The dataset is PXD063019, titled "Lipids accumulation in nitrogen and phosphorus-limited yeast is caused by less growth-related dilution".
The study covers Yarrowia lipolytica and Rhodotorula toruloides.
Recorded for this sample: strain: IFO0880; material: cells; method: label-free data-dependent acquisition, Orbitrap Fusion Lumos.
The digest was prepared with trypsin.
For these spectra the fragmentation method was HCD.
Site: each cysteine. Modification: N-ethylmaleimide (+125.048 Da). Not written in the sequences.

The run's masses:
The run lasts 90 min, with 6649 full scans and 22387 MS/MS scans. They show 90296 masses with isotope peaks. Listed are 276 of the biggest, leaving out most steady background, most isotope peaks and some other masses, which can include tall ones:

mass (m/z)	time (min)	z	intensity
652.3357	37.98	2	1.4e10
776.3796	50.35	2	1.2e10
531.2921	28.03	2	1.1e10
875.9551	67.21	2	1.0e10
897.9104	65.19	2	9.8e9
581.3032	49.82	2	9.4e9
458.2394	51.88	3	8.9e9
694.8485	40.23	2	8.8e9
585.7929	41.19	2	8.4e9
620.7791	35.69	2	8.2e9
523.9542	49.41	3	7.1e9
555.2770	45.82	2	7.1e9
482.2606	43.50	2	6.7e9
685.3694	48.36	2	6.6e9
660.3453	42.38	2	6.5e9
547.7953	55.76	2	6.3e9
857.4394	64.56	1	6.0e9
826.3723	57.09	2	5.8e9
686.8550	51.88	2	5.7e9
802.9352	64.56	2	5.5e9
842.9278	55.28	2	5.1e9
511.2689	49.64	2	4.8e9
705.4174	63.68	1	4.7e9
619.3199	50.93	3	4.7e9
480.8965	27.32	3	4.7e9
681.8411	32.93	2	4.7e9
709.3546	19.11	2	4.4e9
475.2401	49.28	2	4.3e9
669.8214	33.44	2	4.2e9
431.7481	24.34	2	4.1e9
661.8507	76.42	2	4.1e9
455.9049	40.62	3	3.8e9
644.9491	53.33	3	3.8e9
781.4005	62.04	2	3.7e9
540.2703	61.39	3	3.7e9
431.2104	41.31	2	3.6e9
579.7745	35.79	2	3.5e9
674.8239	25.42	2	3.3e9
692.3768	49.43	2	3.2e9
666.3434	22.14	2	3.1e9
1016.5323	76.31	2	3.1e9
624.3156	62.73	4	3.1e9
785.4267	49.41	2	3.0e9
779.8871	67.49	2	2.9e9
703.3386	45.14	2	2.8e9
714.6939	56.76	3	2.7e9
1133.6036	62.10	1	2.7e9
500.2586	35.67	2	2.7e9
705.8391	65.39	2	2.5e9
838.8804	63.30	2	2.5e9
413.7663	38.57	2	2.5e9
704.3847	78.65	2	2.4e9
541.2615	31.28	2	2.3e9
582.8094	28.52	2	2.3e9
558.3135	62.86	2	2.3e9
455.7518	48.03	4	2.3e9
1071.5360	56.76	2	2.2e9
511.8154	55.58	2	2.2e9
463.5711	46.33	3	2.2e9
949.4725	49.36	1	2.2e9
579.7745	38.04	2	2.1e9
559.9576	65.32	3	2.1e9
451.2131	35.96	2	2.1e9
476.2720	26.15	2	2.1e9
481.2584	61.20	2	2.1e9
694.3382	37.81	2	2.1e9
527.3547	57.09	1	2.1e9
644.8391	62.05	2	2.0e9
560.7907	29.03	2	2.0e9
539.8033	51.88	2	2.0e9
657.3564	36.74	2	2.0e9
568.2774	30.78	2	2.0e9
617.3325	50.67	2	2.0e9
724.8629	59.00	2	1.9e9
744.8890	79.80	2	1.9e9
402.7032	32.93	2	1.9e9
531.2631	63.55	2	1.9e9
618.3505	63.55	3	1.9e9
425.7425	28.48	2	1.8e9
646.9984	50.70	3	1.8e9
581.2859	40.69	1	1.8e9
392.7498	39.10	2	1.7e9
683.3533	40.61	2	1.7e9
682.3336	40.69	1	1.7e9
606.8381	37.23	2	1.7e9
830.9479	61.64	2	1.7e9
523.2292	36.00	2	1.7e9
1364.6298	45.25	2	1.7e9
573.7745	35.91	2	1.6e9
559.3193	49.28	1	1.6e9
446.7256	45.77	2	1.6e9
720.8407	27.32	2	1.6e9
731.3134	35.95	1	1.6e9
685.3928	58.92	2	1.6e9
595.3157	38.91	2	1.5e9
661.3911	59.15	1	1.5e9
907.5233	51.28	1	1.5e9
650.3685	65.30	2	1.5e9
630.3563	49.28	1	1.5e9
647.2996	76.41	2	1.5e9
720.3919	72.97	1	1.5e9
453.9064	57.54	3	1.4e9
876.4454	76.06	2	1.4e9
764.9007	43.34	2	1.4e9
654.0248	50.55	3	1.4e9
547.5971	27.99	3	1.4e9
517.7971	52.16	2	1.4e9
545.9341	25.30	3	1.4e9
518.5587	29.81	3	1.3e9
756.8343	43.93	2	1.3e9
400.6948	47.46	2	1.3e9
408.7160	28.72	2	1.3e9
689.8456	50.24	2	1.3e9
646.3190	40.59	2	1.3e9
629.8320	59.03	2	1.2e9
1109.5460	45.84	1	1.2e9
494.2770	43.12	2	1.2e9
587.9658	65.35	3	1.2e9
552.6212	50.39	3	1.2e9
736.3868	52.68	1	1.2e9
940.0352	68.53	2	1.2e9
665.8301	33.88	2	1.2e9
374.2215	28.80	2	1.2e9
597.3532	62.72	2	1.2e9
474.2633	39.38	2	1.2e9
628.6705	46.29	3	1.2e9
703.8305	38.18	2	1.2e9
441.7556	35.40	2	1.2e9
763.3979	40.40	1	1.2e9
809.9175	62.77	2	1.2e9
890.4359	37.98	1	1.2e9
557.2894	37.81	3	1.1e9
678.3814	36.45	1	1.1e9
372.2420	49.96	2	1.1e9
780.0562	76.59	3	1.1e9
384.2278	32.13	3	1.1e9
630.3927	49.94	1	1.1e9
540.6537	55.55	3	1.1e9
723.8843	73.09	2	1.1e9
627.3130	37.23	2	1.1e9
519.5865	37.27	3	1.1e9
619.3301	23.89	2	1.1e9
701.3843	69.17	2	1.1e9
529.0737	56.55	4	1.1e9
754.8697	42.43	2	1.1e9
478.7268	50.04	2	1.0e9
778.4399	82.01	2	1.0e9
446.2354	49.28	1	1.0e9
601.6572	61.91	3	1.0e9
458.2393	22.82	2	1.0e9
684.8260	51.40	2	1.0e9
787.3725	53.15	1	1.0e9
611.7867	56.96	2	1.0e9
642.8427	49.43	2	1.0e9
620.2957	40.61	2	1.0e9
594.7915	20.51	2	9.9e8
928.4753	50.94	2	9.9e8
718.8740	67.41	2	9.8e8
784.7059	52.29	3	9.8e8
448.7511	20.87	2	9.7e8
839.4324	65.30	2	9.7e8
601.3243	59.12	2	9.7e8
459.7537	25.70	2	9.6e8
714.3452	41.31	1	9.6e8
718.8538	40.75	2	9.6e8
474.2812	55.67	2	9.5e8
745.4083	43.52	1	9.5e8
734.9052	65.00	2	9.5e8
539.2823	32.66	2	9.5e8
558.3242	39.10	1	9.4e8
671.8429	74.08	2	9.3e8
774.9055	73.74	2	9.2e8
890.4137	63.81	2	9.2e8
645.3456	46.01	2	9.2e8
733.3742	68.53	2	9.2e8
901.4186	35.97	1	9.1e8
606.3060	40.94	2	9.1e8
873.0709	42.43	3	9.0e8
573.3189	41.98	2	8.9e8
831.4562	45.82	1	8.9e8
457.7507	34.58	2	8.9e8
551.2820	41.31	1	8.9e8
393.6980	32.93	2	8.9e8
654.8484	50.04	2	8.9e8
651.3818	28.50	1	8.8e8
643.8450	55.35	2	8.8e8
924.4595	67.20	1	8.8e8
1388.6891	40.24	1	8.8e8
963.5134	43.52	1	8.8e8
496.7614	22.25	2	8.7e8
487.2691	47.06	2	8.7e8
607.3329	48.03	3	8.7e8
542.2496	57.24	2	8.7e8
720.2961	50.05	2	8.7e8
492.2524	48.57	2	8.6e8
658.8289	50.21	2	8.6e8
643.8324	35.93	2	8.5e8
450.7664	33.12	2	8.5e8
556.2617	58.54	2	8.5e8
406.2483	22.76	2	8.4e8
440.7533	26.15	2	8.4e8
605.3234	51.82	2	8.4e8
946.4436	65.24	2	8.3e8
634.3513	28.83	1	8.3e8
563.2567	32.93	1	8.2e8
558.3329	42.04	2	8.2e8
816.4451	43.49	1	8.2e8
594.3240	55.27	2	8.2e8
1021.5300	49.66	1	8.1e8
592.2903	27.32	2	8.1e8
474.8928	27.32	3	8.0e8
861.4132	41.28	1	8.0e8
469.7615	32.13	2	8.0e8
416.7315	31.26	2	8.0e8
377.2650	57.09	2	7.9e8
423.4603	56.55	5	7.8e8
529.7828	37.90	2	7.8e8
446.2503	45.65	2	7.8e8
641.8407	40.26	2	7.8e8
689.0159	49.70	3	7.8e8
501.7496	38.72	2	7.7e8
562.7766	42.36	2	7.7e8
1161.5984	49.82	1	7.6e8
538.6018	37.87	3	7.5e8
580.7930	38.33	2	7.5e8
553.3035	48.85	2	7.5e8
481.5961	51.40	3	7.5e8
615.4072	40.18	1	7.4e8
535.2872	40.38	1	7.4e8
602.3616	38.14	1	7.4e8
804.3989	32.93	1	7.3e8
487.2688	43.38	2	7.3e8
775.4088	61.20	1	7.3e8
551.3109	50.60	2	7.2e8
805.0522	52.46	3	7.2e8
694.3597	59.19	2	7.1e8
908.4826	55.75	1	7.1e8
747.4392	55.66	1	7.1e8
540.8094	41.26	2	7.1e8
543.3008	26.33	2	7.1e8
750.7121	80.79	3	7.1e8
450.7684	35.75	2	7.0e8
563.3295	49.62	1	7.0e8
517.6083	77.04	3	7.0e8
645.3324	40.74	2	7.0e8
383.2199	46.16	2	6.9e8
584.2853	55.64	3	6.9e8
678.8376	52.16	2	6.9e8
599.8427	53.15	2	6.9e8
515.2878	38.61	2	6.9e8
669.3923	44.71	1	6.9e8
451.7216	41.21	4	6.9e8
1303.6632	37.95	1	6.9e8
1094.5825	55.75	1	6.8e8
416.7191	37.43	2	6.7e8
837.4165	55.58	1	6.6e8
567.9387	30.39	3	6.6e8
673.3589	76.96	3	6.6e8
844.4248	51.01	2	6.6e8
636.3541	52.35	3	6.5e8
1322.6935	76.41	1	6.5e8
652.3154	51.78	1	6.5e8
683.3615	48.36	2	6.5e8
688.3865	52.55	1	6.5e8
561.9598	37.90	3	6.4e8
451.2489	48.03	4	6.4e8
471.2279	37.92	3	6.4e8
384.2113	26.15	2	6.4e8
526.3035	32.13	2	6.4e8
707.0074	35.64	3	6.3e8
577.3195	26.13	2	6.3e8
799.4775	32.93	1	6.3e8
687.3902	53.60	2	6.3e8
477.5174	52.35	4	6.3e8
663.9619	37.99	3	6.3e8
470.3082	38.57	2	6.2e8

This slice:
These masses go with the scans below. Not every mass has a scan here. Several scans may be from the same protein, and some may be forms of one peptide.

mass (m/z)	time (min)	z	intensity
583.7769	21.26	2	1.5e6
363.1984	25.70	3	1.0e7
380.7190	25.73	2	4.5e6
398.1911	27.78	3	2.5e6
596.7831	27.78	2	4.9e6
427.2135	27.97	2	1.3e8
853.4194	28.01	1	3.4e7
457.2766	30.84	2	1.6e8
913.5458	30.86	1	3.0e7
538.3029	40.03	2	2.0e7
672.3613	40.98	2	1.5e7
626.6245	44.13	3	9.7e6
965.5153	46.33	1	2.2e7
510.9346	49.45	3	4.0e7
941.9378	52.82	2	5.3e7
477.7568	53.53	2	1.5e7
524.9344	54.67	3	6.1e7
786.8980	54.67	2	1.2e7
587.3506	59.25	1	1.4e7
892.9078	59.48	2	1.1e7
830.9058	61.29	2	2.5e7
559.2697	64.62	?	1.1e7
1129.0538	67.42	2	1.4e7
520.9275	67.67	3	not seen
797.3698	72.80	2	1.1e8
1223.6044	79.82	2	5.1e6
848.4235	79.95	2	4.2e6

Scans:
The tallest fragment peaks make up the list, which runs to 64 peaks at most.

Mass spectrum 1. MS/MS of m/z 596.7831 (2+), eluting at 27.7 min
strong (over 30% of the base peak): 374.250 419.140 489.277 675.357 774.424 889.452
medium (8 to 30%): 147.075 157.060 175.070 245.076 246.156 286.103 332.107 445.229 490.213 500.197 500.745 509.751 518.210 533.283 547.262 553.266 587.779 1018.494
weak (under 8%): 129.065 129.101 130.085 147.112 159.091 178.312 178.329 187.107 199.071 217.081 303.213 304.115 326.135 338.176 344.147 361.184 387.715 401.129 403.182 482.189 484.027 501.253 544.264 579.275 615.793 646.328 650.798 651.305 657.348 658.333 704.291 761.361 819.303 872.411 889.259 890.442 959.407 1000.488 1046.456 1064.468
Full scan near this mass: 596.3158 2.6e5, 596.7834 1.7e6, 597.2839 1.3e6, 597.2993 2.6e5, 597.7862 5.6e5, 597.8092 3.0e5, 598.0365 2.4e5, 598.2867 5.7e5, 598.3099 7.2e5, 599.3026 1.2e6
Peak annotations:
* 147.112 = y1 +K
* 303.213 = y2 +R
* 374.250 = y3 +A
* 489.277 = y4 +D
* 675.357 = y5 +W
* 774.424 = y6 +V
* 387.715 = y6^2
* 889.452 = y7 +D
* 445.229 = y7^2
* 1018.494 = y8 +E
* 509.751 = y8^2
* 553.266 = y9^2 +S
* 175.070 = b2 +SS
* 304.115 = b3 +E
* 419.140 = b4 +D
* 518.210 = b5 +V
* 704.291 = b6 +W
* 1046.456 = b9 +DAR
* 129.101 = y1-H2O
* 130.085 = y1-NH3
* 657.348 = y5-H2O
* 658.333 = y5-NH3
* 1000.488 = y8-H2O
* 500.745 = y8-H2O^2
* 544.264 = y9-H2O^2
* 157.060 = b2-H2O
* 286.103 = b3-H2O
* 401.129 = b4-H2O
* 500.197 = b5-H2O
* 147.075 = a2
* 490.213 = a5
* 587.779 = parent-H2O^2
* 199.071 = int. SE-H2O
* 217.081 = int. SE
* 245.076 = int. ED
* 326.135 = int. EDV-H2O
* 332.107 = int. SED
* 344.147 = int. EDV
* 159.091 = Imm-W
Assignment: SSEDVWDARK [99%]
Source protein: Early meiotic induction protein 1 (FGENESH: predicted gene_6.154, A0A0K3CJN1)

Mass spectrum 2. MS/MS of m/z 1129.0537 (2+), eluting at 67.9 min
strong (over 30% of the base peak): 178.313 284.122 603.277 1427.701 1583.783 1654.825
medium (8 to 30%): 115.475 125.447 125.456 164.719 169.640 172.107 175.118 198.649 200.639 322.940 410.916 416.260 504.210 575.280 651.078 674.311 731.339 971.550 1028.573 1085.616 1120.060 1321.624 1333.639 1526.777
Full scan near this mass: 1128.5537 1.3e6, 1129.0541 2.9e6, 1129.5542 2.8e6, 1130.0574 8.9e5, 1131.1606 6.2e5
Peak annotations:
* 175.118 = y1 +R
* 416.260 = y3 +IQ
* 971.550 = y10
* 1028.573 = y11 +G
* 1085.616 = y12 +G
* 1427.701 = y14 +CN
* 1526.777 = y15 +V
* 1583.783 = y16 +G
* 1654.825 = y17 +A
* 284.122 = b3 +PGE
* 504.210 = b5 +YG
* 603.277 = b6 +V
* 674.311 = b7 +A
* 731.339 = b8 +G
* 575.280 = a6
* 1120.060 = parent-H2O^2
Assignment: PGEYGVAGVCNGGGGASAIVIQR [99%]
Source protein: acetyl-CoA C-acetyltransferase (AAT19DRAFT_8678, A0A2T0AI07)

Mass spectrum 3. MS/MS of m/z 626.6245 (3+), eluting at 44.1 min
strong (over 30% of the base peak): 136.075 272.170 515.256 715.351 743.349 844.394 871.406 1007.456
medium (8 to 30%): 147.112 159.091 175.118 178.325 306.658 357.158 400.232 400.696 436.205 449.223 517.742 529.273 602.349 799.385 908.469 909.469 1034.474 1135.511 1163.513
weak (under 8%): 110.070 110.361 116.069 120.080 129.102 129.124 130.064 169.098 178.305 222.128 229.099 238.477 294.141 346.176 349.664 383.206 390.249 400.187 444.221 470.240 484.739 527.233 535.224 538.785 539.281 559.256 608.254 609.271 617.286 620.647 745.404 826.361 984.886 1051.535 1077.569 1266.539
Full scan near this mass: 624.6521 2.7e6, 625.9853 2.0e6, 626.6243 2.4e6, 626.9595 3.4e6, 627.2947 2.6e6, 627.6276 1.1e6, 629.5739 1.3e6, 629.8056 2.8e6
Peak annotations:
* 175.118 = y1 +R
* 272.170 = y2 +P
* 400.232 = y3 +Q
* 529.273 = y4 +E
* 715.351 = y5 +W
* 844.394 = y6 +E
* 1007.456 = y7 +Y
* 1135.511 = y8 +Q
* 444.221 = b4
* 515.256 = b5 +A
* 306.658 = b6^2 +P
* 743.349 = b7 +M
* 871.406 = b8 +Q
* 436.205 = b8^2
* 1034.474 = b9 +Y
* 517.742 = b9^2
* 1163.513 = b10 +E
* 383.206 = y3-NH3
* 349.664 = y5-NH3^2
* 559.256 = y8-H2O^2
* 169.098 = int. AP
* 229.099 = int. PM
* 357.158 = int. PMQ
* 136.075 = Imm-Y
* 159.091 = Imm-W
Assignment: RSAEAPMQYEWEQPR [99%]
Source protein: BY PROTMAP: gi|472584833|gb|EMS22408.1| nucleus export protein Brr6 [Rhodosporidium toruloides NP11] gi|647401032|emb|CDR46963.1| RHTO0S13e04126g1_1 [Rhodosporidium toruloides] (FGENESH: predicted gene_18.60, A0A0K3CRB8)

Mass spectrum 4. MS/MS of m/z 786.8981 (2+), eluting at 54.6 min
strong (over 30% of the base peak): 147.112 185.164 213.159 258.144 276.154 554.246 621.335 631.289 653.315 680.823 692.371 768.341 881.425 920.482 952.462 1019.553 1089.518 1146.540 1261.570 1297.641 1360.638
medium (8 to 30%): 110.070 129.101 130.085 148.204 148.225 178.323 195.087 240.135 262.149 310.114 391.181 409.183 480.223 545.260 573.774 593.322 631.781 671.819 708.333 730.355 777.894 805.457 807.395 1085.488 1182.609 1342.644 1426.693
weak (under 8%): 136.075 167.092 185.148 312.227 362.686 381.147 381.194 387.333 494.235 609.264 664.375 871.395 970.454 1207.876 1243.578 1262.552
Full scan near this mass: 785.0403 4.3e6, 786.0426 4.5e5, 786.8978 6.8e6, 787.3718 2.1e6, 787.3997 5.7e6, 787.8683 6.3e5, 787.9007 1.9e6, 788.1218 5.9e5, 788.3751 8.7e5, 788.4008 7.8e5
Peak annotations:
* 147.112 = y1 +K
* 276.154 = y2 +E
* 391.181 = y3 +N[Deamidated]
* 554.246 = y4 +Y
* 653.315 = y5 +V
* 768.341 = y6 +D
* 881.425 = y7 +I
* 952.462 = y8 +A
* 1089.518 = y9 +H
* 545.260 = y9^2
* 1146.540 = y10 +G
* 573.774 = y10^2
* 1261.570 = y11 +D
* 631.289 = y11^2
* 1360.638 = y12 +V
* 680.823 = y12^2
* 730.355 = y13^2 +V
* 213.159 = b2 +LV
* 312.227 = b3 +V
* 621.335 = b6 +DGH
* 692.371 = b7 +A
* 805.457 = b8 +I
* 920.482 = b9 +D
* 1019.553 = b10 +V
* 1182.609 = b11 +Y
* 1297.641 = b12 +N[Deamidated]
* 1426.693 = b13 +E
* 129.101 = y1-H2O
* 130.085 = y1-NH3
* 258.144 = y2-H2O
* 671.819 = y12-H2O^2
* 185.164 = a2
* 664.375 = a7
* 777.894 = parent-H2O^2
* 167.092 = int. GH-CO
* 195.087 = int. GH
* 310.114 = int. DGH
* 409.183 = int. VDGH
* 110.070 = Imm-H
* 136.075 = Imm-Y
Assignment: LVVDGHAIDVYN[Deamidated]EK [99%]
Source protein: Glyceraldehyde-3-phosphate dehydrogenase (Rt10032_c15g5469, A0A511KM39)

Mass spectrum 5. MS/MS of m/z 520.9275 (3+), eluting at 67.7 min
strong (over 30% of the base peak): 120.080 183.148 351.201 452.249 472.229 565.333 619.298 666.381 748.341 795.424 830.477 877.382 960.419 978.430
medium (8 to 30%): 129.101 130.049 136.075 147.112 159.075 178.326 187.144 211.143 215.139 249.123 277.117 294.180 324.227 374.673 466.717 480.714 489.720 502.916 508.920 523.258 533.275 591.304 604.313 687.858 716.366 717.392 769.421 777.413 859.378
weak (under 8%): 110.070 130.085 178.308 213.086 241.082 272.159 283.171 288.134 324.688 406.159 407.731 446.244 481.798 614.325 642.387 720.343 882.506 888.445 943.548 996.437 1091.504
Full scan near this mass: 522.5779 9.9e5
Peak annotations:
* 147.112 = y1 +K
* 294.180 = y2 +F
* 351.201 = y3 +G
* 452.249 = y4 +T
* 565.333 = y5 +L
* 283.171 = y5^2
* 666.381 = y6 +T
* 795.424 = y7 +E
* 614.325 = y10^2 +RFE
* 687.858 = y11^2 +F
* 716.366 = y12^2 +G
* 996.437 = b8
* 129.101 = y1-H2O
* 130.085 = y1-NH3
* 324.688 = y6-H2O^2
* 777.413 = y7-H2O
* 472.229 = b4-H2O
* 619.298 = b5-H2O
* 748.341 = b6-H2O
* 374.673 = b6-H2O^2
* 877.382 = b7-H2O
* 978.430 = b8-H2O
* 489.720 = b8-H2O^2
* 1091.504 = b9-H2O
* 159.075 = a2
* 187.144 = int. TL-CO
* 215.139 = int. TL
* 249.123 = int. FE-CO
* 272.159 = int. LTG
* 277.117 = int. FE
* 406.159 = int. FEE
* 120.080 = Imm-F
Assignment: EGFRFEETLTGFK [99%]
Source protein: Phosphoglucomutase 1 (AAT19DRAFT_13711, A0A2T0ACE9)

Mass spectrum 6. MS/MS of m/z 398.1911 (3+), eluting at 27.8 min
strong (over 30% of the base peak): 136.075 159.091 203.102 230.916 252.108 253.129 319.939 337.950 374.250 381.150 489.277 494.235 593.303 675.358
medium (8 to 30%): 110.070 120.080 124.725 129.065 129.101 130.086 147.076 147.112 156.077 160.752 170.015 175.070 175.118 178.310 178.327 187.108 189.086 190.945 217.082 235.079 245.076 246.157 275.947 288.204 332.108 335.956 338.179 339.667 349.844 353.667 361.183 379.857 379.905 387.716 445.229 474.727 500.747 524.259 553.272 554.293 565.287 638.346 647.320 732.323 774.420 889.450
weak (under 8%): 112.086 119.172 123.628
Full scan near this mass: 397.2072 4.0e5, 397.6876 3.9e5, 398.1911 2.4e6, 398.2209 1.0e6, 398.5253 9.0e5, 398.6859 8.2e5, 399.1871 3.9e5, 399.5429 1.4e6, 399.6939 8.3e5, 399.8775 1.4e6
Same neutral mass as scan 1, at another charge and at about the same time. Recurring here: that scan's y3, y4, y5, y6, y6^2, y7, y7^2 and y9^2.
Peak annotations:
* 147.112 = y1 +K
* 374.250 = y3 +AR
* 489.277 = y4 +D
* 675.358 = y5 +W
* 338.179 = y5^2
* 774.420 = y6 +V
* 387.716 = y6^2
* 889.450 = y7 +D
* 445.229 = y7^2
* 553.272 = y9^2 +SE
* 175.070 = b2 +SS
* 129.101 = y1-H2O
* 130.086 = y1-NH3
* 500.747 = y8-H2O^2
* 147.076 = a2
* 332.108 = int. SED
* 112.086 = Imm-R-NH3
* 159.091 = Imm-W
Assignment: SSEDVWDARK [99%]
Source protein: Early meiotic induction protein 1 (FGENESH: predicted gene_6.154, A0A0K3CJN1)

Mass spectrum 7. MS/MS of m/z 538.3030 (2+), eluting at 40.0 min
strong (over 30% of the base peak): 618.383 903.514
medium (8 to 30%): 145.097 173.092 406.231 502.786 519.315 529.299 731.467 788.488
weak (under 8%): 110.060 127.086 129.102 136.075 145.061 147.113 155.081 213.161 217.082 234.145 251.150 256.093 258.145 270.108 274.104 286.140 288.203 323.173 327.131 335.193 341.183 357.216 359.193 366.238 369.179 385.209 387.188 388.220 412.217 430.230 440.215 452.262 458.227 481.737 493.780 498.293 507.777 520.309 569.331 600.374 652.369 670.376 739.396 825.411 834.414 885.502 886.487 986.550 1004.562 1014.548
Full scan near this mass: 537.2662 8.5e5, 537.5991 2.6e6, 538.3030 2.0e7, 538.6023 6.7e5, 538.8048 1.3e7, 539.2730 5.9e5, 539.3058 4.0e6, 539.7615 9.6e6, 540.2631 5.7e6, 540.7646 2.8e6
Peak annotations:
* 147.113 = y1 +K
* 234.145 = y2 +S
* 335.193 = y3 +T
* 406.231 = y4 +A
* 519.315 = y5 +L
* 618.383 = y6 +V
* 731.467 = y7 +I
* 366.238 = y7^2
* 788.488 = y8 +G
* 903.514 = y9 +N[Deamidated]
* 452.262 = y9^2
* 1004.562 = y10 +T
* 502.786 = y10^2
* 173.092 = b2 +AT
* 458.227 = b5 +N[Deamidated]GI
* 670.376 = b7 +VL
* 129.102 = y1-H2O
* 388.220 = y4-H2O
* 600.374 = y6-H2O
* 885.502 = y9-H2O
* 886.487 = y9-NH3
* 986.550 = y10-H2O
* 493.780 = y10-H2O^2
* 155.081 = b2-H2O
* 270.108 = b3-H2O
* 327.131 = b4-H2O
* 440.215 = b5-H2O
* 652.369 = b7-H2O
* 145.097 = a2
* 430.230 = a5
* 529.299 = parent-H2O^2
* 213.161 = int. IV
* 217.082 = int. TN[Deamidated]
* 256.093 = int. TN[Deamidated]G-H2O
* 274.104 = int. TN[Deamidated]G
* 286.140 = int. N[Deamidated]GI
* 385.209 = int. N[Deamidated]GIV
* 387.188 = int. TN[Deamidated]GI
Assignment: ATN[Deamidated]GIVLATSK [99%]
Source protein: Proteasome subunit alpha type (Rt10032_c05g2280, A0A511KD17)

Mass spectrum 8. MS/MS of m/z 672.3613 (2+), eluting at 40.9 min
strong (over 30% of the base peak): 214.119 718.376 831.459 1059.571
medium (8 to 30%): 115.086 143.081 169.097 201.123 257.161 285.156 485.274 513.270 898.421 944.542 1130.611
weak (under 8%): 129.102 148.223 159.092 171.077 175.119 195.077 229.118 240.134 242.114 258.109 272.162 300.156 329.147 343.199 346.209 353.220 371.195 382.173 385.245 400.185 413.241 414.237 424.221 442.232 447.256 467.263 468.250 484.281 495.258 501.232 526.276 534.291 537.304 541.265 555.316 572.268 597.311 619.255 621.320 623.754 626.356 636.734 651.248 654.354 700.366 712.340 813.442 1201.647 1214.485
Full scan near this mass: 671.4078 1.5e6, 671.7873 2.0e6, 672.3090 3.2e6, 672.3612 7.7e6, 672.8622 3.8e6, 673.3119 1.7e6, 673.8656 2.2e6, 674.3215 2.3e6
Peak annotations:
* 346.209 = y4
* 447.256 = y5 +T
* 534.291 = y6 +S
* 621.320 = y7 +S
* 718.376 = y8 +P
* 831.459 = y9 +I
* 944.542 = y10 +I
* 1059.571 = y11 +N[Deamidated]
* 1130.611 = y12 +A
* 1201.647 = y13 +A
* 143.081 = b2 +AA
* 214.119 = b3 +A
* 285.156 = b4 +A
* 400.185 = b5 +N[Deamidated]
* 513.270 = b6 +I
* 626.356 = b7 +I
* 129.102 = y1-H2O
* 201.123 = y2-NH3
* 272.162 = y3-NH3
* 700.366 = y8-H2O
* 813.442 = y9-H2O
* 382.173 = b5-H2O
* 495.258 = b6-H2O
* 115.086 = a2
* 257.161 = a4
* 485.274 = a6
* 229.118 = int. N[Deamidated]I
* 258.109 = int. AAN[Deamidated]
* 300.156 = int. AN[Deamidated]I
* 329.147 = int. AAAN[Deamidated]
* 371.195 = int. AAN[Deamidated]I
* 413.241 = int. AN[Deamidated]II
* 501.232 = int. PSSTGA
Assignment: AAAAN[Deamidated]IIPSSTGAAK [99%]
Source protein: Glyceraldehyde-3-phosphate dehydrogenase (Rt10032_c15g5469, A0A511KM39)

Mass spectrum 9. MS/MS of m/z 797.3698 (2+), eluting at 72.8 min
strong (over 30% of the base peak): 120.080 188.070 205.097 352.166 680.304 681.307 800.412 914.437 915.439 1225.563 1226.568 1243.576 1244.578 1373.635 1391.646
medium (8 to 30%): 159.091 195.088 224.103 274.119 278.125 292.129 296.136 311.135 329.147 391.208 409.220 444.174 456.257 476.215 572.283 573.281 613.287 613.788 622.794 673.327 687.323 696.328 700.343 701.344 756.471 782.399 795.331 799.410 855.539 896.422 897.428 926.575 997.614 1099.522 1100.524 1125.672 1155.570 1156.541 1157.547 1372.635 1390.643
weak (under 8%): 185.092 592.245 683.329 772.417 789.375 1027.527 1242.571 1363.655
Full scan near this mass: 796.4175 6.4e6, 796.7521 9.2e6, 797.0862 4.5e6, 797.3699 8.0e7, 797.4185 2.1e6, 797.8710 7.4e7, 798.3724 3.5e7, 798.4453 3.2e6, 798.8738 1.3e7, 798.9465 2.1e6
Peak annotations:
* 205.097 = y1 +W
* 352.166 = y2 +F
* 680.304 = y6
* 795.331 = y7 +D
* 195.088 = b2 +GH
* 296.136 = b3 +T
* 409.220 = b4 +L
* 572.283 = b5 +Y
* 700.343 = b6 +Q
* 799.410 = b7 +V
* 914.437 = b8 +D
* 1242.571 = b12
* 278.125 = b3-H2O
* 391.208 = b4-H2O
* 896.422 = b8-H2O
* 274.119 = int. GSF-H2O
* 292.129 = int. GSF
* 329.147 = int. PSGS
* 476.215 = int. PSGSF
* 120.080 = Imm-F
* 159.091 = Imm-W
Assignment: GHTLYQVDPSGSFW [99%]
Source protein: Proteasome subunit alpha type (Rt10032_c05g2280, A0A511KD17)

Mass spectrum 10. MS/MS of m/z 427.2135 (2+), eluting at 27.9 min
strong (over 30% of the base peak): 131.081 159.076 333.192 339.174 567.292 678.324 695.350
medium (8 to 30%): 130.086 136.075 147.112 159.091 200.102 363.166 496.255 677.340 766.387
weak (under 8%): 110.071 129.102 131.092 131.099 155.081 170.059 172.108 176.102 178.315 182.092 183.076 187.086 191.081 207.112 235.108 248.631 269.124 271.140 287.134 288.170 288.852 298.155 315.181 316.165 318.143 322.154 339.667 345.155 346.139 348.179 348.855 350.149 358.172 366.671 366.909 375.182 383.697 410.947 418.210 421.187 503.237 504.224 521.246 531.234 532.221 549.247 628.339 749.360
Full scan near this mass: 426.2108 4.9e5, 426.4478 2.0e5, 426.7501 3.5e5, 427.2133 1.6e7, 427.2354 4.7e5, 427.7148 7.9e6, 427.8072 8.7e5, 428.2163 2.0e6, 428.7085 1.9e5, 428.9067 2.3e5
Peak annotations:
* 147.112 = y1 +K
* 333.192 = y2 +W
* 496.255 = y3 +Y
* 567.292 = y4 +A
* 695.350 = y5 +Q
* 348.179 = y5^2
* 766.387 = y6 +A
* 383.697 = y6^2
* 159.076 = b2 +SA
* 287.134 = b3 +Q
* 358.172 = b4 +A
* 129.102 = y1-H2O
* 130.086 = y1-NH3
* 315.181 = y2-H2O
* 316.165 = y2-NH3
* 678.324 = y5-NH3
* 339.667 = y5-NH3^2
* 749.360 = y6-NH3
* 375.182 = y6-NH3^2
* 269.124 = b3-H2O
* 131.081 = a2
* 418.210 = parent-H2O^2
* 172.108 = int. AQ-CO
* 200.102 = int. AQ
* 207.112 = int. AY-CO
* 235.108 = int. AY
* 271.140 = int. AQA
* 322.154 = int. YW-CO
* 350.149 = int. YW
* 363.166 = int. QAY
* 421.187 = int. AYW
* 549.247 = int. QAYW
* 136.075 = Imm-Y
* 159.091 = Imm-W
Assignment: SAQAYWK [99%]
Source protein: Proteasome subunit alpha type (Rt10032_c05g2280, A0A511KD17)

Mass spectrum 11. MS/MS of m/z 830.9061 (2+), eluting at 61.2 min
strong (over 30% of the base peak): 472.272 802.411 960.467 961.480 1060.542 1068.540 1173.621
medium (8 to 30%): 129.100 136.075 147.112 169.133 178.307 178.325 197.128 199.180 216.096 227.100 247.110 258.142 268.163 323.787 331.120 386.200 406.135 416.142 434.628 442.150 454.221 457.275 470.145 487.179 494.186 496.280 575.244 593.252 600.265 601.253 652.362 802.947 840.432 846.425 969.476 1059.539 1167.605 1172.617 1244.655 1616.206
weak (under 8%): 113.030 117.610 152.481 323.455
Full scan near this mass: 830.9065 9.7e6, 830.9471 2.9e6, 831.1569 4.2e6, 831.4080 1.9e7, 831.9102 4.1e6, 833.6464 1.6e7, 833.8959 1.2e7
Peak annotations:
* 147.112 = y1 +K
* 496.280 = y4 +FTT
* 652.362 = y6 +GV
* 840.432 = y8 +ST
* 969.476 = y9 +E
* 1068.540 = y10 +V
* 1167.605 = y11 +V
* 216.096 = b3 +SGA
* 331.120 = b4 +D
* 494.186 = b5 +Y
* 593.252 = b6 +V
* 129.100 = y1-H2O
* 575.244 = b6-H2O
* 258.142 = int. TGV
* 136.075 = Imm-Y
Assignment: SGADYVVESTGVFTTK [99%]
Source protein: Glyceraldehyde-3-phosphate dehydrogenase (Rt10032_c15g5469, A0A511KM39)

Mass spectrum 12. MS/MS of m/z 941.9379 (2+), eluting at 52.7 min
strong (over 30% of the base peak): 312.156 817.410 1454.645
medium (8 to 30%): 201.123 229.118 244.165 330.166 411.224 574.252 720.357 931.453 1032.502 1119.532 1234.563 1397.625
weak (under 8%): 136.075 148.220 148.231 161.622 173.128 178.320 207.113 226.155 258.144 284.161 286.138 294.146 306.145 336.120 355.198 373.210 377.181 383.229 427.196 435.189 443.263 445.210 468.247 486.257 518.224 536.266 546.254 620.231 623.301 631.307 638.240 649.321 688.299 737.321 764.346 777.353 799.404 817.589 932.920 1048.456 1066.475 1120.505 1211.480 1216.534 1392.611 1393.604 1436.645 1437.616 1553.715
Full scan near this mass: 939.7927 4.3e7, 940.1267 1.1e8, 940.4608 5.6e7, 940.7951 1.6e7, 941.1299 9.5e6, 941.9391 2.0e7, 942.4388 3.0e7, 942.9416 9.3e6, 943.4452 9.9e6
Peak annotations:
* 244.165 = y2 +PK
* 373.210 = y3 +E
* 623.301 = y5 +SY
* 720.357 = y6 +P
* 817.410 = y7 +P
* 931.453 = y8 +N
* 1032.502 = y9 +T
* 1119.532 = y10 +S
* 1234.563 = y11 +D
* 1397.625 = y12 +Y
* 1454.645 = y13 +G
* 1553.715 = y14 +V
* 777.353 = y14^2
* 229.118 = b2 +DL
* 330.166 = b3 +T
* 486.257 = b5 +VG
* 649.321 = b6 +Y
* 764.346 = b7 +D
* 1066.475 = b10 +STN
* 226.155 = y2-H2O
* 355.198 = y3-H2O
* 799.404 = y7-H2O
* 1436.645 = y13-H2O
* 1437.616 = y13-NH3
* 312.156 = b3-H2O
* 411.224 = b4-H2O
* 468.247 = b5-H2O
* 631.307 = b6-H2O
* 1048.456 = b10-H2O
* 201.123 = a2
* 258.144 = int. TVG
* 336.120 = int. GYD
* 435.189 = int. VGYD
* 445.210 = int. PPSY
* 574.252 = int. PPSYE
* 136.075 = Imm-Y
Assignment: DLTVGYDSTNPPSYEPK [99%]
Source protein: Phosphoglucomutase 1 (AAT19DRAFT_13711, A0A2T0ACE9)

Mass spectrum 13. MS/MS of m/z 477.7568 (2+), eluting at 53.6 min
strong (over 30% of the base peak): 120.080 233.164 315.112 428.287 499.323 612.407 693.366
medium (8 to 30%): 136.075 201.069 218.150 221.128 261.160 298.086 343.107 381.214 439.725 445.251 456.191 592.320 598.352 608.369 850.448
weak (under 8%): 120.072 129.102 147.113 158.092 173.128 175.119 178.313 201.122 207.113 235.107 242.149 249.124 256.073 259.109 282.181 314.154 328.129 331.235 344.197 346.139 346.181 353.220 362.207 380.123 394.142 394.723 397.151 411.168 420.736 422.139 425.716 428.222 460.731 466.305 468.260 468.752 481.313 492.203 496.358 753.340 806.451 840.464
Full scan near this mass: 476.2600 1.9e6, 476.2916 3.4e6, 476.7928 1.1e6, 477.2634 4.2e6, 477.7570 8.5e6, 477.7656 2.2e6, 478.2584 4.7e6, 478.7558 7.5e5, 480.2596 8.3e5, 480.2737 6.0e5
Peak annotations:
* 147.113 = y1 +K
* 218.150 = y2 +A
* 331.235 = y3 +L
* 428.287 = y4 +P
* 499.323 = y5 +A
* 612.407 = y6 +L
* 840.464 = y7 +C
* 420.736 = y7^2
* 343.107 = b2 +NC
* 456.191 = b3 +L
* 129.102 = y1-H2O
* 201.122 = y2-NH3
* 315.112 = a2
* 468.752 = parent-H2O^2
* 282.181 = int. LAP
* 353.220 = int. APLA
Assignment: NCLAPLAK [99%]
Source protein: Glyceraldehyde-3-phosphate dehydrogenase (Rt10032_c15g5469, A0A511KM39)

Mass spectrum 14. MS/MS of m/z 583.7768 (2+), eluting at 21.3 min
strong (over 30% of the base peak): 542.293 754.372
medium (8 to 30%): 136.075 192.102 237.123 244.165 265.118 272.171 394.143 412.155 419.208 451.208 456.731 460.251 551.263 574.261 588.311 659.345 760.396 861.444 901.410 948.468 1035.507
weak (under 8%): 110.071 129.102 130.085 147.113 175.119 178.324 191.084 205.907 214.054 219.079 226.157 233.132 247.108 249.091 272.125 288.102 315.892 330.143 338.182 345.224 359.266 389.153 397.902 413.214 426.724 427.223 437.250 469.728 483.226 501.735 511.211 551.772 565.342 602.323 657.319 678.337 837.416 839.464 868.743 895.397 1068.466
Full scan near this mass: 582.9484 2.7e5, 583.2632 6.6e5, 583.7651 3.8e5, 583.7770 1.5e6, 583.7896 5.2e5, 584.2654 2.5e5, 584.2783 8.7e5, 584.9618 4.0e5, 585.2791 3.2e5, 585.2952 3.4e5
Peak annotations:
* 175.119 = y1 +R
* 345.224 = y3 +GL
* 460.251 = y4 +N[Deamidated]
* 588.311 = y5 +Q
* 659.345 = y6 +A
* 760.396 = y7 +T
* 861.444 = y8 +T
* 948.468 = y9 +S
* 1035.507 = y10 +S
* 219.079 = b2 +MS
* 288.102 = b3-H2O
* 389.153 = b4-H2O
* 191.084 = a2
Assignment: MSSTTAQN[Deamidated]GLR [99%]
Source protein: acetyl-CoA C-acetyltransferase (AAT19DRAFT_8678, A0A2T0AI07)

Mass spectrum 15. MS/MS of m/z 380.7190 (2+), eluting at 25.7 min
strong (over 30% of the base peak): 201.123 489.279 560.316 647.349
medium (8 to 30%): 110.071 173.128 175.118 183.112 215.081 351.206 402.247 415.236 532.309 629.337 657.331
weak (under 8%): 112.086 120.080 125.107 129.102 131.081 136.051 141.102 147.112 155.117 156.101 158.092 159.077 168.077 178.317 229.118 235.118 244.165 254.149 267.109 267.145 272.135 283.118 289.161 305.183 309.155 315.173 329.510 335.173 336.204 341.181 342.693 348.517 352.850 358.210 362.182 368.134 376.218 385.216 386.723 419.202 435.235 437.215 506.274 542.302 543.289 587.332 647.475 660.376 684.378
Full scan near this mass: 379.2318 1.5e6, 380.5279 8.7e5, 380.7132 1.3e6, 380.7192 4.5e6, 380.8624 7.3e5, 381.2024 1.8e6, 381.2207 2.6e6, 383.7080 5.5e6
Peak annotations:
* 175.118 = y1 +R
* 289.161 = y2 +N
* 402.247 = y3 +L
* 489.279 = y4 +S
* 560.316 = y5 +A
* 647.349 = y6 +S
* 201.123 = b2 +LS
* 158.092 = y1-NH3
* 272.135 = y2-NH3
* 385.216 = y3-NH3
* 542.302 = y5-H2O
* 543.289 = y5-NH3
* 629.337 = y6-H2O
* 315.173 = y6-H2O^2
* 183.112 = b2-H2O
* 254.149 = b3-H2O
* 341.181 = b4-H2O
* 173.128 = a2
* 244.165 = a3
* 131.081 = int. SA-CO
* 159.077 = int. SA
* 112.086 = Imm-R-NH3
Assignment: LSASLNR [95%]
Source protein: MIT domain-containing protein (FGENESH: predicted gene_4.7, A0A0K3CCV5)

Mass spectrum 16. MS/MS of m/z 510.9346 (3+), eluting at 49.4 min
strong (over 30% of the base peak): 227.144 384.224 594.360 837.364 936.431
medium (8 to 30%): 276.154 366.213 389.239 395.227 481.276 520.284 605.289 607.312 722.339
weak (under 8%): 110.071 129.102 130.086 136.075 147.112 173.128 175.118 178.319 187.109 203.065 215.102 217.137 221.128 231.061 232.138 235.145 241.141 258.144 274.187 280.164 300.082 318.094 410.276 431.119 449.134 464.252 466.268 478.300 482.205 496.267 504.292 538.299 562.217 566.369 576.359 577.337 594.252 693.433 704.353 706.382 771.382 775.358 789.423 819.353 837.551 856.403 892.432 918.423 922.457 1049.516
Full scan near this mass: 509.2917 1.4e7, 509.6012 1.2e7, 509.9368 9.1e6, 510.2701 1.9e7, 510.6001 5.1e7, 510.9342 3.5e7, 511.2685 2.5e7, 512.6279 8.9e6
Peak annotations:
* 147.112 = y1 +K
* 276.154 = y2 +E
* 389.239 = y3 +L
* 520.284 = y4 +M
* 607.312 = y5 +S
* 722.339 = y6 +D
* 837.364 = y7 +D
* 936.431 = y8 +V
* 1049.516 = y9 +L
* 384.224 = b4
* 481.276 = b5 +P
* 241.141 = b5^2
* 594.360 = b6 +L
* 693.433 = b7 +V
* 129.102 = y1-H2O
* 130.086 = y1-NH3
* 258.144 = y2-H2O
* 819.353 = y7-H2O
* 918.423 = y8-H2O
* 280.164 = b3-NH3
* 366.213 = b4-H2O
* 464.252 = b5-NH3
* 232.138 = b5-H2O^2
* 577.337 = b6-NH3
* 566.369 = a6
* 187.109 = int. VD-CO
* 203.065 = int. DS
* 215.102 = int. VD
* 231.061 = int. DD
* 300.082 = int. DDS-H2O
* 318.094 = int. DDS
* 395.227 = int. PSPL
* 449.134 = int. DDSM
Assignment: KAPSPLVDDSMLEK isolated at M+1 [99%]
Source protein: Proteasome subunit alpha type (Rt10032_c05g2280, A0A511KD17)

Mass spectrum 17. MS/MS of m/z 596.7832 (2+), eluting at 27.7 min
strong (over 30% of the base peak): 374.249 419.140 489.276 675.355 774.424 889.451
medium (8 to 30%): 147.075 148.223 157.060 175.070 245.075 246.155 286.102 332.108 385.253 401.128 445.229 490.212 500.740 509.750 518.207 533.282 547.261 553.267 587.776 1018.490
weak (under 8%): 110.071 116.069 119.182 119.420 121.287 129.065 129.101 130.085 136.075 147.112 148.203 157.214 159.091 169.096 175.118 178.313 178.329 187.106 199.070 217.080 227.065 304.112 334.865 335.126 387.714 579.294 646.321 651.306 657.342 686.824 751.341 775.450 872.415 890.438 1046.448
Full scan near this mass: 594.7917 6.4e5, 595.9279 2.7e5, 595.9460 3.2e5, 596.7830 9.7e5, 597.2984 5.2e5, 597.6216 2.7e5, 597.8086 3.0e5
The same precursor as scan 1 and at about the same time. Shared peaks include that scan's y5, y6, y6^2, y7, y7^2, y8, y8^2 and y9^2.
Peak annotations:
* 147.112 = y1 +K
* 374.249 = y3 +AR
* 489.276 = y4 +D
* 675.355 = y5 +W
* 774.424 = y6 +V
* 387.714 = y6^2
* 889.451 = y7 +D
* 445.229 = y7^2
* 1018.490 = y8 +E
* 509.750 = y8^2
* 553.267 = y9^2 +S
* 175.070 = b2 +SS
* 304.112 = b3 +E
* 419.140 = b4 +D
* 518.207 = b5 +V
* 1046.448 = b9
* 129.101 = y1-H2O
* 130.085 = y1-NH3
* 657.342 = y5-H2O
* 872.415 = y7-NH3
* 500.740 = y8-H2O^2
* 157.060 = b2-H2O
* 286.102 = b3-H2O
* 401.128 = b4-H2O
* 147.075 = a2
* 490.212 = a5
* 587.776 = parent-H2O^2
* 199.070 = int. SE-H2O
* 217.080 = int. SE
* 227.065 = int. ED-H2O
* 245.075 = int. ED
* 332.108 = int. SED
* 159.091 = Imm-W
Assignment: SSEDVWDARK [99%]
Source protein: Early meiotic induction protein 1 (FGENESH: predicted gene_6.154, A0A0K3CJN1)

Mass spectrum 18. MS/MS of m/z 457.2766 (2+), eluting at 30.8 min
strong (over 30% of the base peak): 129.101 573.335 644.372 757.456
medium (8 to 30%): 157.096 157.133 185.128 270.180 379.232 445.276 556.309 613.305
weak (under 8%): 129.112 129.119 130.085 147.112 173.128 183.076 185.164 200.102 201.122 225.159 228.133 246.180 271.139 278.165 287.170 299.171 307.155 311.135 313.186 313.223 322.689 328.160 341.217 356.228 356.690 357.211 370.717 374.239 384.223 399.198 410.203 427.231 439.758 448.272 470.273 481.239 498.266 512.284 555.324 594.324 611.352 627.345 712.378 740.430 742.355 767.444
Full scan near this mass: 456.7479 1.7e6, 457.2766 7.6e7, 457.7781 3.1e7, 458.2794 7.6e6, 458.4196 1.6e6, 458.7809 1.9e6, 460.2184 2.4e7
Peak annotations:
* 147.112 = y1 +K
* 246.180 = y2 +V
* 374.239 = y3 +Q
* 445.276 = y4 +A
* 573.335 = y5 +Q
* 287.170 = y5^2
* 644.372 = y6 +A
* 322.689 = y6^2
* 757.456 = y7 +L
* 379.232 = y7^2
* 157.096 = b2 +GV
* 270.180 = b3 +L
* 341.217 = b4 +A
* 767.444 = b8
* 130.085 = y1-NH3
* 356.228 = y3-H2O
* 357.211 = y3-NH3
* 556.309 = y5-NH3
* 627.345 = y6-NH3
* 740.430 = y7-NH3
* 370.717 = y7-NH3^2
* 129.101 = a2
* 313.223 = a4
* 448.272 = parent-H2O^2
* 157.133 = int. LA-CO
* 185.128 = int. LA
* 200.102 = int. AQ
* 228.133 = int. QV
* 271.139 = int. AQA
* 299.171 = int. AQV
* 313.186 = int. LAQ
* 328.160 = int. QAQ
* 384.223 = int. LAQA
* 399.198 = int. AQAQ
* 427.231 = int. QAQV
Assignment: GVLAQAQVK [99%]
Source protein: acetyl-CoA C-acetyltransferase (AAT19DRAFT_8678, A0A2T0AI07)

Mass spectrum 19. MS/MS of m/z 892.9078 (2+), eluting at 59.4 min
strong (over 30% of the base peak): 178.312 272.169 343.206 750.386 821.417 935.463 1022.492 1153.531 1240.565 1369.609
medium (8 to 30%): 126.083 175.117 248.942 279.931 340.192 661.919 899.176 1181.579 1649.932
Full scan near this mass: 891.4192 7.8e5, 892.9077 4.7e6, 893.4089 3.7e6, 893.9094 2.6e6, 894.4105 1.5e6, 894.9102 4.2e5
Peak annotations:
* 175.117 = y1 +R
* 272.169 = y2 +P
* 343.206 = y3 +A
* 750.386 = y6 +PFY
* 821.417 = y7 +A
* 935.463 = y8 +N
* 1022.492 = y9 +S
* 1153.531 = y10 +M
* 1240.565 = y11 +S
* 1369.609 = y12 +E
Assignment: VAGGMESMSNAPFYAPR [99%]
Source protein: acetyl-CoA C-acetyltransferase (AAT19DRAFT_8678, A0A2T0AI07)

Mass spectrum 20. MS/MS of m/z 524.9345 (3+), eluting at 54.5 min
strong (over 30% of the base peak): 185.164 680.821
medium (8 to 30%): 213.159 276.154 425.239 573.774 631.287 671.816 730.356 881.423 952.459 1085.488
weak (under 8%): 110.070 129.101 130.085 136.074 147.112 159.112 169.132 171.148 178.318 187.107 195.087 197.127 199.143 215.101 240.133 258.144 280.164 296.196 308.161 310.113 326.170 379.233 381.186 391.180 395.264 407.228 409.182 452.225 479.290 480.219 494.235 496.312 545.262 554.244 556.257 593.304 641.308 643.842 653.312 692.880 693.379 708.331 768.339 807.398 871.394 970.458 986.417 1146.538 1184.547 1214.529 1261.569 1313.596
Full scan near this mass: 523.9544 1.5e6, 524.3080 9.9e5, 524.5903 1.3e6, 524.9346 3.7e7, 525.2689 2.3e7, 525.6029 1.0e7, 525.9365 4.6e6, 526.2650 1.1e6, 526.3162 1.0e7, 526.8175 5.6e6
The same neutral mass as scan 4, at another charge and at about the same time. Recurring here: that scan's y8, y9^2, y10, y10^2, y11, y11^2, y12^2 and y13^2.
Peak annotations:
* 147.112 = y1 +K
* 276.154 = y2 +E
* 391.180 = y3 +N[Deamidated]
* 554.244 = y4 +Y
* 653.312 = y5 +V
* 768.339 = y6 +D
* 881.423 = y7 +I
* 952.459 = y8 +A
* 545.262 = y9^2 +H
* 1146.538 = y10 +G
* 573.774 = y10^2
* 1261.569 = y11 +D
* 631.287 = y11^2
* 680.821 = y12^2 +V
* 730.356 = y13^2 +V
* 213.159 = b2 +LV
* 129.101 = y1-H2O
* 130.085 = y1-NH3
* 258.144 = y2-H2O
* 671.816 = y12-H2O^2
* 185.164 = a2
* 171.148 = int. VV-CO
* 187.107 = int. VD-CO
* 195.087 = int. GH
* 199.143 = int. VV
* 215.101 = int. VD
* 310.113 = int. DGH
* 409.182 = int. VDGH
* 110.070 = Imm-H
* 136.074 = Imm-Y
Assignment: LVVDGHAIDVYN[Deamidated]EK [99%]
Source protein: Glyceraldehyde-3-phosphate dehydrogenase (Rt10032_c15g5469, A0A511KM39)

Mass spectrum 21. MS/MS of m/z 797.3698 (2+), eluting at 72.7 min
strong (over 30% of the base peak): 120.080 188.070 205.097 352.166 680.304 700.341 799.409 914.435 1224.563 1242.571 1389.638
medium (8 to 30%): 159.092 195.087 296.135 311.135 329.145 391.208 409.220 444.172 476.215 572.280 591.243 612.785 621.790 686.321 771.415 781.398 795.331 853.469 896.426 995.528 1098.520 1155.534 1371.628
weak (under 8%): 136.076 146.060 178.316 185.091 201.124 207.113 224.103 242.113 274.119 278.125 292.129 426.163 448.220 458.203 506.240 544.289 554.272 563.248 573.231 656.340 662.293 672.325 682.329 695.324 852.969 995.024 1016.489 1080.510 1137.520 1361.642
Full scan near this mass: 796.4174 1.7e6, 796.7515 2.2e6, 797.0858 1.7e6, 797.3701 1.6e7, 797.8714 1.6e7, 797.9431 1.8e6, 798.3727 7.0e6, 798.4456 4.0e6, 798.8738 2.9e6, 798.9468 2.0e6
Same precursor as scan 9 and at about the same time. Recurring here: scan 9's b6, b7, b8, b12, y1, y2, y6 and y7.
Peak annotations:
* 205.097 = y1 +W
* 352.166 = y2 +F
* 680.304 = y6
* 795.331 = y7 +D
* 195.087 = b2 +GH
* 296.135 = b3 +T
* 409.220 = b4 +L
* 572.280 = b5 +Y
* 700.341 = b6 +Q
* 799.409 = b7 +V
* 914.435 = b8 +D
* 1098.520 = b10 +PS
* 1155.534 = b11 +G
* 1242.571 = b12 +S
* 621.790 = b12^2
* 1389.638 = b13 +F
* 695.324 = b13^2
* 662.293 = y6-H2O
* 278.125 = b3-H2O
* 391.208 = b4-H2O
* 554.272 = b5-H2O
* 682.329 = b6-H2O
* 781.398 = b7-H2O
* 896.426 = b8-H2O
* 1080.510 = b10-H2O
* 1224.563 = b12-H2O
* 612.785 = b12-H2O^2
* 1371.628 = b13-H2O
* 686.321 = b13-H2O^2
* 544.289 = a5
* 771.415 = a7
* 1361.642 = a13
* 185.091 = int. PS
* 224.103 = int. PSG-H2O
* 242.113 = int. PSG
* 292.129 = int. YQ
* 329.145 = int. PSGS
* 476.215 = int. PSGSF
* 120.080 = Imm-F
* 136.076 = Imm-Y
* 159.092 = Imm-W
Assignment: GHTLYQVDPSGSFW [99%]
Source protein: Proteasome subunit alpha type (Rt10032_c05g2280, A0A511KD17)

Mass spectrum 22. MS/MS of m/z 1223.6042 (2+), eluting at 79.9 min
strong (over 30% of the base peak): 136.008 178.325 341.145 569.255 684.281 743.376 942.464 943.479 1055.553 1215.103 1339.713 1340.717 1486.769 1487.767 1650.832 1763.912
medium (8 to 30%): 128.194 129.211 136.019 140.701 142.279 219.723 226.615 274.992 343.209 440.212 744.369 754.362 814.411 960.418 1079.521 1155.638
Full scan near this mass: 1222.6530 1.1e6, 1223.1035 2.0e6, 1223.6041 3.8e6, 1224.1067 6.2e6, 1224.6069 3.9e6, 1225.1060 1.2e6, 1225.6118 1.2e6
Peak annotations:
* 343.209 = y3 +PAR
* 743.376 = y8
* 814.411 = y9 +A
* 942.464 = y10 +Q
* 1055.553 = y11 +L
* 1339.713 = y14 +GQV
* 1486.769 = y15 +F
* 341.145 = b3 +PDQ
* 440.212 = b4 +V
* 569.255 = b5 +E
* 684.281 = b6 +D
* 960.418 = b8 +LY
Assignment: PDQVEDLYFGQVLQAGAGQSPAR [99%]
Source protein: acetyl-CoA C-acetyltransferase (AAT19DRAFT_8678, A0A2T0AI07)

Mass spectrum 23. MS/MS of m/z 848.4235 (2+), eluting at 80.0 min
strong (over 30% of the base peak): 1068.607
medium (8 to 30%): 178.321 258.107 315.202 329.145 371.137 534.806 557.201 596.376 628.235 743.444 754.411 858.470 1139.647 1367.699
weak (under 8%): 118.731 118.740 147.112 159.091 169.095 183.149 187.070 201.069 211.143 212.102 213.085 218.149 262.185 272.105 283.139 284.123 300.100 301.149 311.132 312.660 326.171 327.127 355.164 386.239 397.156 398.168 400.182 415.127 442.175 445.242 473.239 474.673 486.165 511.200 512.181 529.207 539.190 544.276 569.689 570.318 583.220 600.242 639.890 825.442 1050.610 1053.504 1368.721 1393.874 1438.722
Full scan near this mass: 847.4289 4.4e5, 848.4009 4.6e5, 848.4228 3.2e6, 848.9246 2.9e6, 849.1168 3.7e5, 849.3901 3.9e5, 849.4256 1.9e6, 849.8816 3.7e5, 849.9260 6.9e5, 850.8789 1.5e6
Peak annotations:
* 147.112 = y1 +K
* 218.149 = y2 +A
* 315.202 = y3 +P
* 386.239 = y4 +A
* 596.376 = y6 +PI
* 743.444 = y7 +F
* 858.470 = y8 +D
* 1068.607 = y10 +PI
* 534.806 = y10^2
* 1139.647 = y11 +A
* 570.318 = y11^2
* 1367.699 = y12 +C
* 1438.722 = y13 +A
* 187.070 = b2 +AD
* 258.107 = b3 +A
* 329.145 = b4 +A
* 557.201 = b5 +C
* 628.235 = b6 +A
* 311.132 = b4-H2O
* 539.190 = b5-H2O
* 301.149 = a4
* 529.207 = a5
* 600.242 = a6
* 169.095 = int. AP
* 183.149 = int. PI-CO
* 211.143 = int. PI
* 272.105 = int. AC-CO
* 300.100 = int. AC
* 326.171 = int. PID
* 371.137 = int. AAC
* 397.156 = int. CAP
* 442.175 = int. AACA
* 473.239 = int. PIDF
* 486.165 = int. DAAC
Assignment: ADAACAPIDFPIAPAK [99%]
Source protein: acetyl-CoA C-acetyltransferase (AAT19DRAFT_8678, A0A2T0AI07)

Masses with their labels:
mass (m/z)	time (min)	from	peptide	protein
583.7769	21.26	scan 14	MSSTTAQN[Deamidated]GLR	acetyl-CoA C-acetyltransferase (A0A2T0AI07)
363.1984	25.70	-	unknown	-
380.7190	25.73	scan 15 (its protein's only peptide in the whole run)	LSASLNR	MIT domain-containing protein (A0A0K3CCV5) (rests on one peptide)
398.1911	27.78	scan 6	SSEDVWDARK	Early meiotic induction protein 1 (A0A0K3CJN1)
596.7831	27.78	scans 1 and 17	SSEDVWDARK	Early meiotic induction protein 1 (A0A0K3CJN1)
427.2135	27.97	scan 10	SAQAYWK	Proteasome subunit alpha type (A0A511KD17)
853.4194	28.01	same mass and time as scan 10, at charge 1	SAQAYWK	Proteasome subunit alpha type (A0A511KD17)
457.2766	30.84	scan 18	GVLAQAQVK	acetyl-CoA C-acetyltransferase (A0A2T0AI07)
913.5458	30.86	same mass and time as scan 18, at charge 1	GVLAQAQVK	acetyl-CoA C-acetyltransferase (A0A2T0AI07)
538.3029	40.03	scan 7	ATN[Deamidated]GIVLATSK	Proteasome subunit alpha type (A0A511KD17)
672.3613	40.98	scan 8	AAAAN[Deamidated]IIPSSTGAAK	Glyceraldehyde-3-phosphate dehydrogenase (A0A511KM39)
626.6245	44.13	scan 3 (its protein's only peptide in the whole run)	RSAEAPMQYEWEQPR	BY PROTMAP: gi|472584833|gb|EMS22408.1| nucleus export protein Brr6 [Rhodosporidium toruloides NP11] gi|647401032|emb|CDR46963.1| RHTO0S13e04126g1_1 [Rhodosporidium toruloides] (A0A0K3CRB8) (rests on one peptide)
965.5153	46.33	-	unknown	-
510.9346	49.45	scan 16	KAPSPLVDDSMLEK isolated at M+1	Proteasome subunit alpha type (A0A511KD17)
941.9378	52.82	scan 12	DLTVGYDSTNPPSYEPK	Phosphoglucomutase 1 (A0A2T0ACE9)
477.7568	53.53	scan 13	NCLAPLAK	Glyceraldehyde-3-phosphate dehydrogenase (A0A511KM39)
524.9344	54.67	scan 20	LVVDGHAIDVYN[Deamidated]EK	Glyceraldehyde-3-phosphate dehydrogenase (A0A511KM39)
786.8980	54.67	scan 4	LVVDGHAIDVYN[Deamidated]EK	Glyceraldehyde-3-phosphate dehydrogenase (A0A511KM39)
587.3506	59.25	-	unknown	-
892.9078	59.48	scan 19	VAGGMESMSNAPFYAPR	acetyl-CoA C-acetyltransferase (A0A2T0AI07)
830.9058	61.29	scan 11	SGADYVVESTGVFTTK	Glyceraldehyde-3-phosphate dehydrogenase (A0A511KM39)
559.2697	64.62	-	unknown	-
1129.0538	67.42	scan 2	PGEYGVAGVCNGGGGASAIVIQR	acetyl-CoA C-acetyltransferase (A0A2T0AI07)
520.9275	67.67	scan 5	EGFRFEETLTGFK	Phosphoglucomutase 1 (A0A2T0ACE9)
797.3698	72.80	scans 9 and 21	GHTLYQVDPSGSFW	Proteasome subunit alpha type (A0A511KD17)
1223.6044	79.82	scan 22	PDQVEDLYFGQVLQAGAGQSPAR	acetyl-CoA C-acetyltransferase (A0A2T0AI07)
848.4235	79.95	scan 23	ADAACAPIDFPIAPAK	acetyl-CoA C-acetyltransferase (A0A2T0AI07)

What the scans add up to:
- Scans 2, 14, 18, 19, 22 and 23: 6 peptides of acetyl-CoA C-acetyltransferase (AAT19DRAFT_8678, A0A2T0AI07). These scans cover residues 18-28, 103-134, 178-194, 343-358 and 431-453 of its 454 residues.
- Scans 4, 8, 11, 13 and 20: 4 peptides of Glyceraldehyde-3-phosphate dehydrogenase (Rt10032_c15g5469, A0A511KM39). These scans cover residues 94-107, 117-132, 182-189 and 228-242 of its 343 residues.
- Scans 5 and 12: 2 peptides of Phosphoglucomutase 1 (AAT19DRAFT_13711, A0A2T0ACE9). These scans cover residues 395-407 and 534-550 of its 629 residues.
- Scans 7, 9, 10, 16 and 21: 4 peptides of Proteasome subunit alpha type (Rt10032_c05g2280, A0A511KD17). These scans cover residues 44-68, 97-103 and 148-161 of its 256 residues.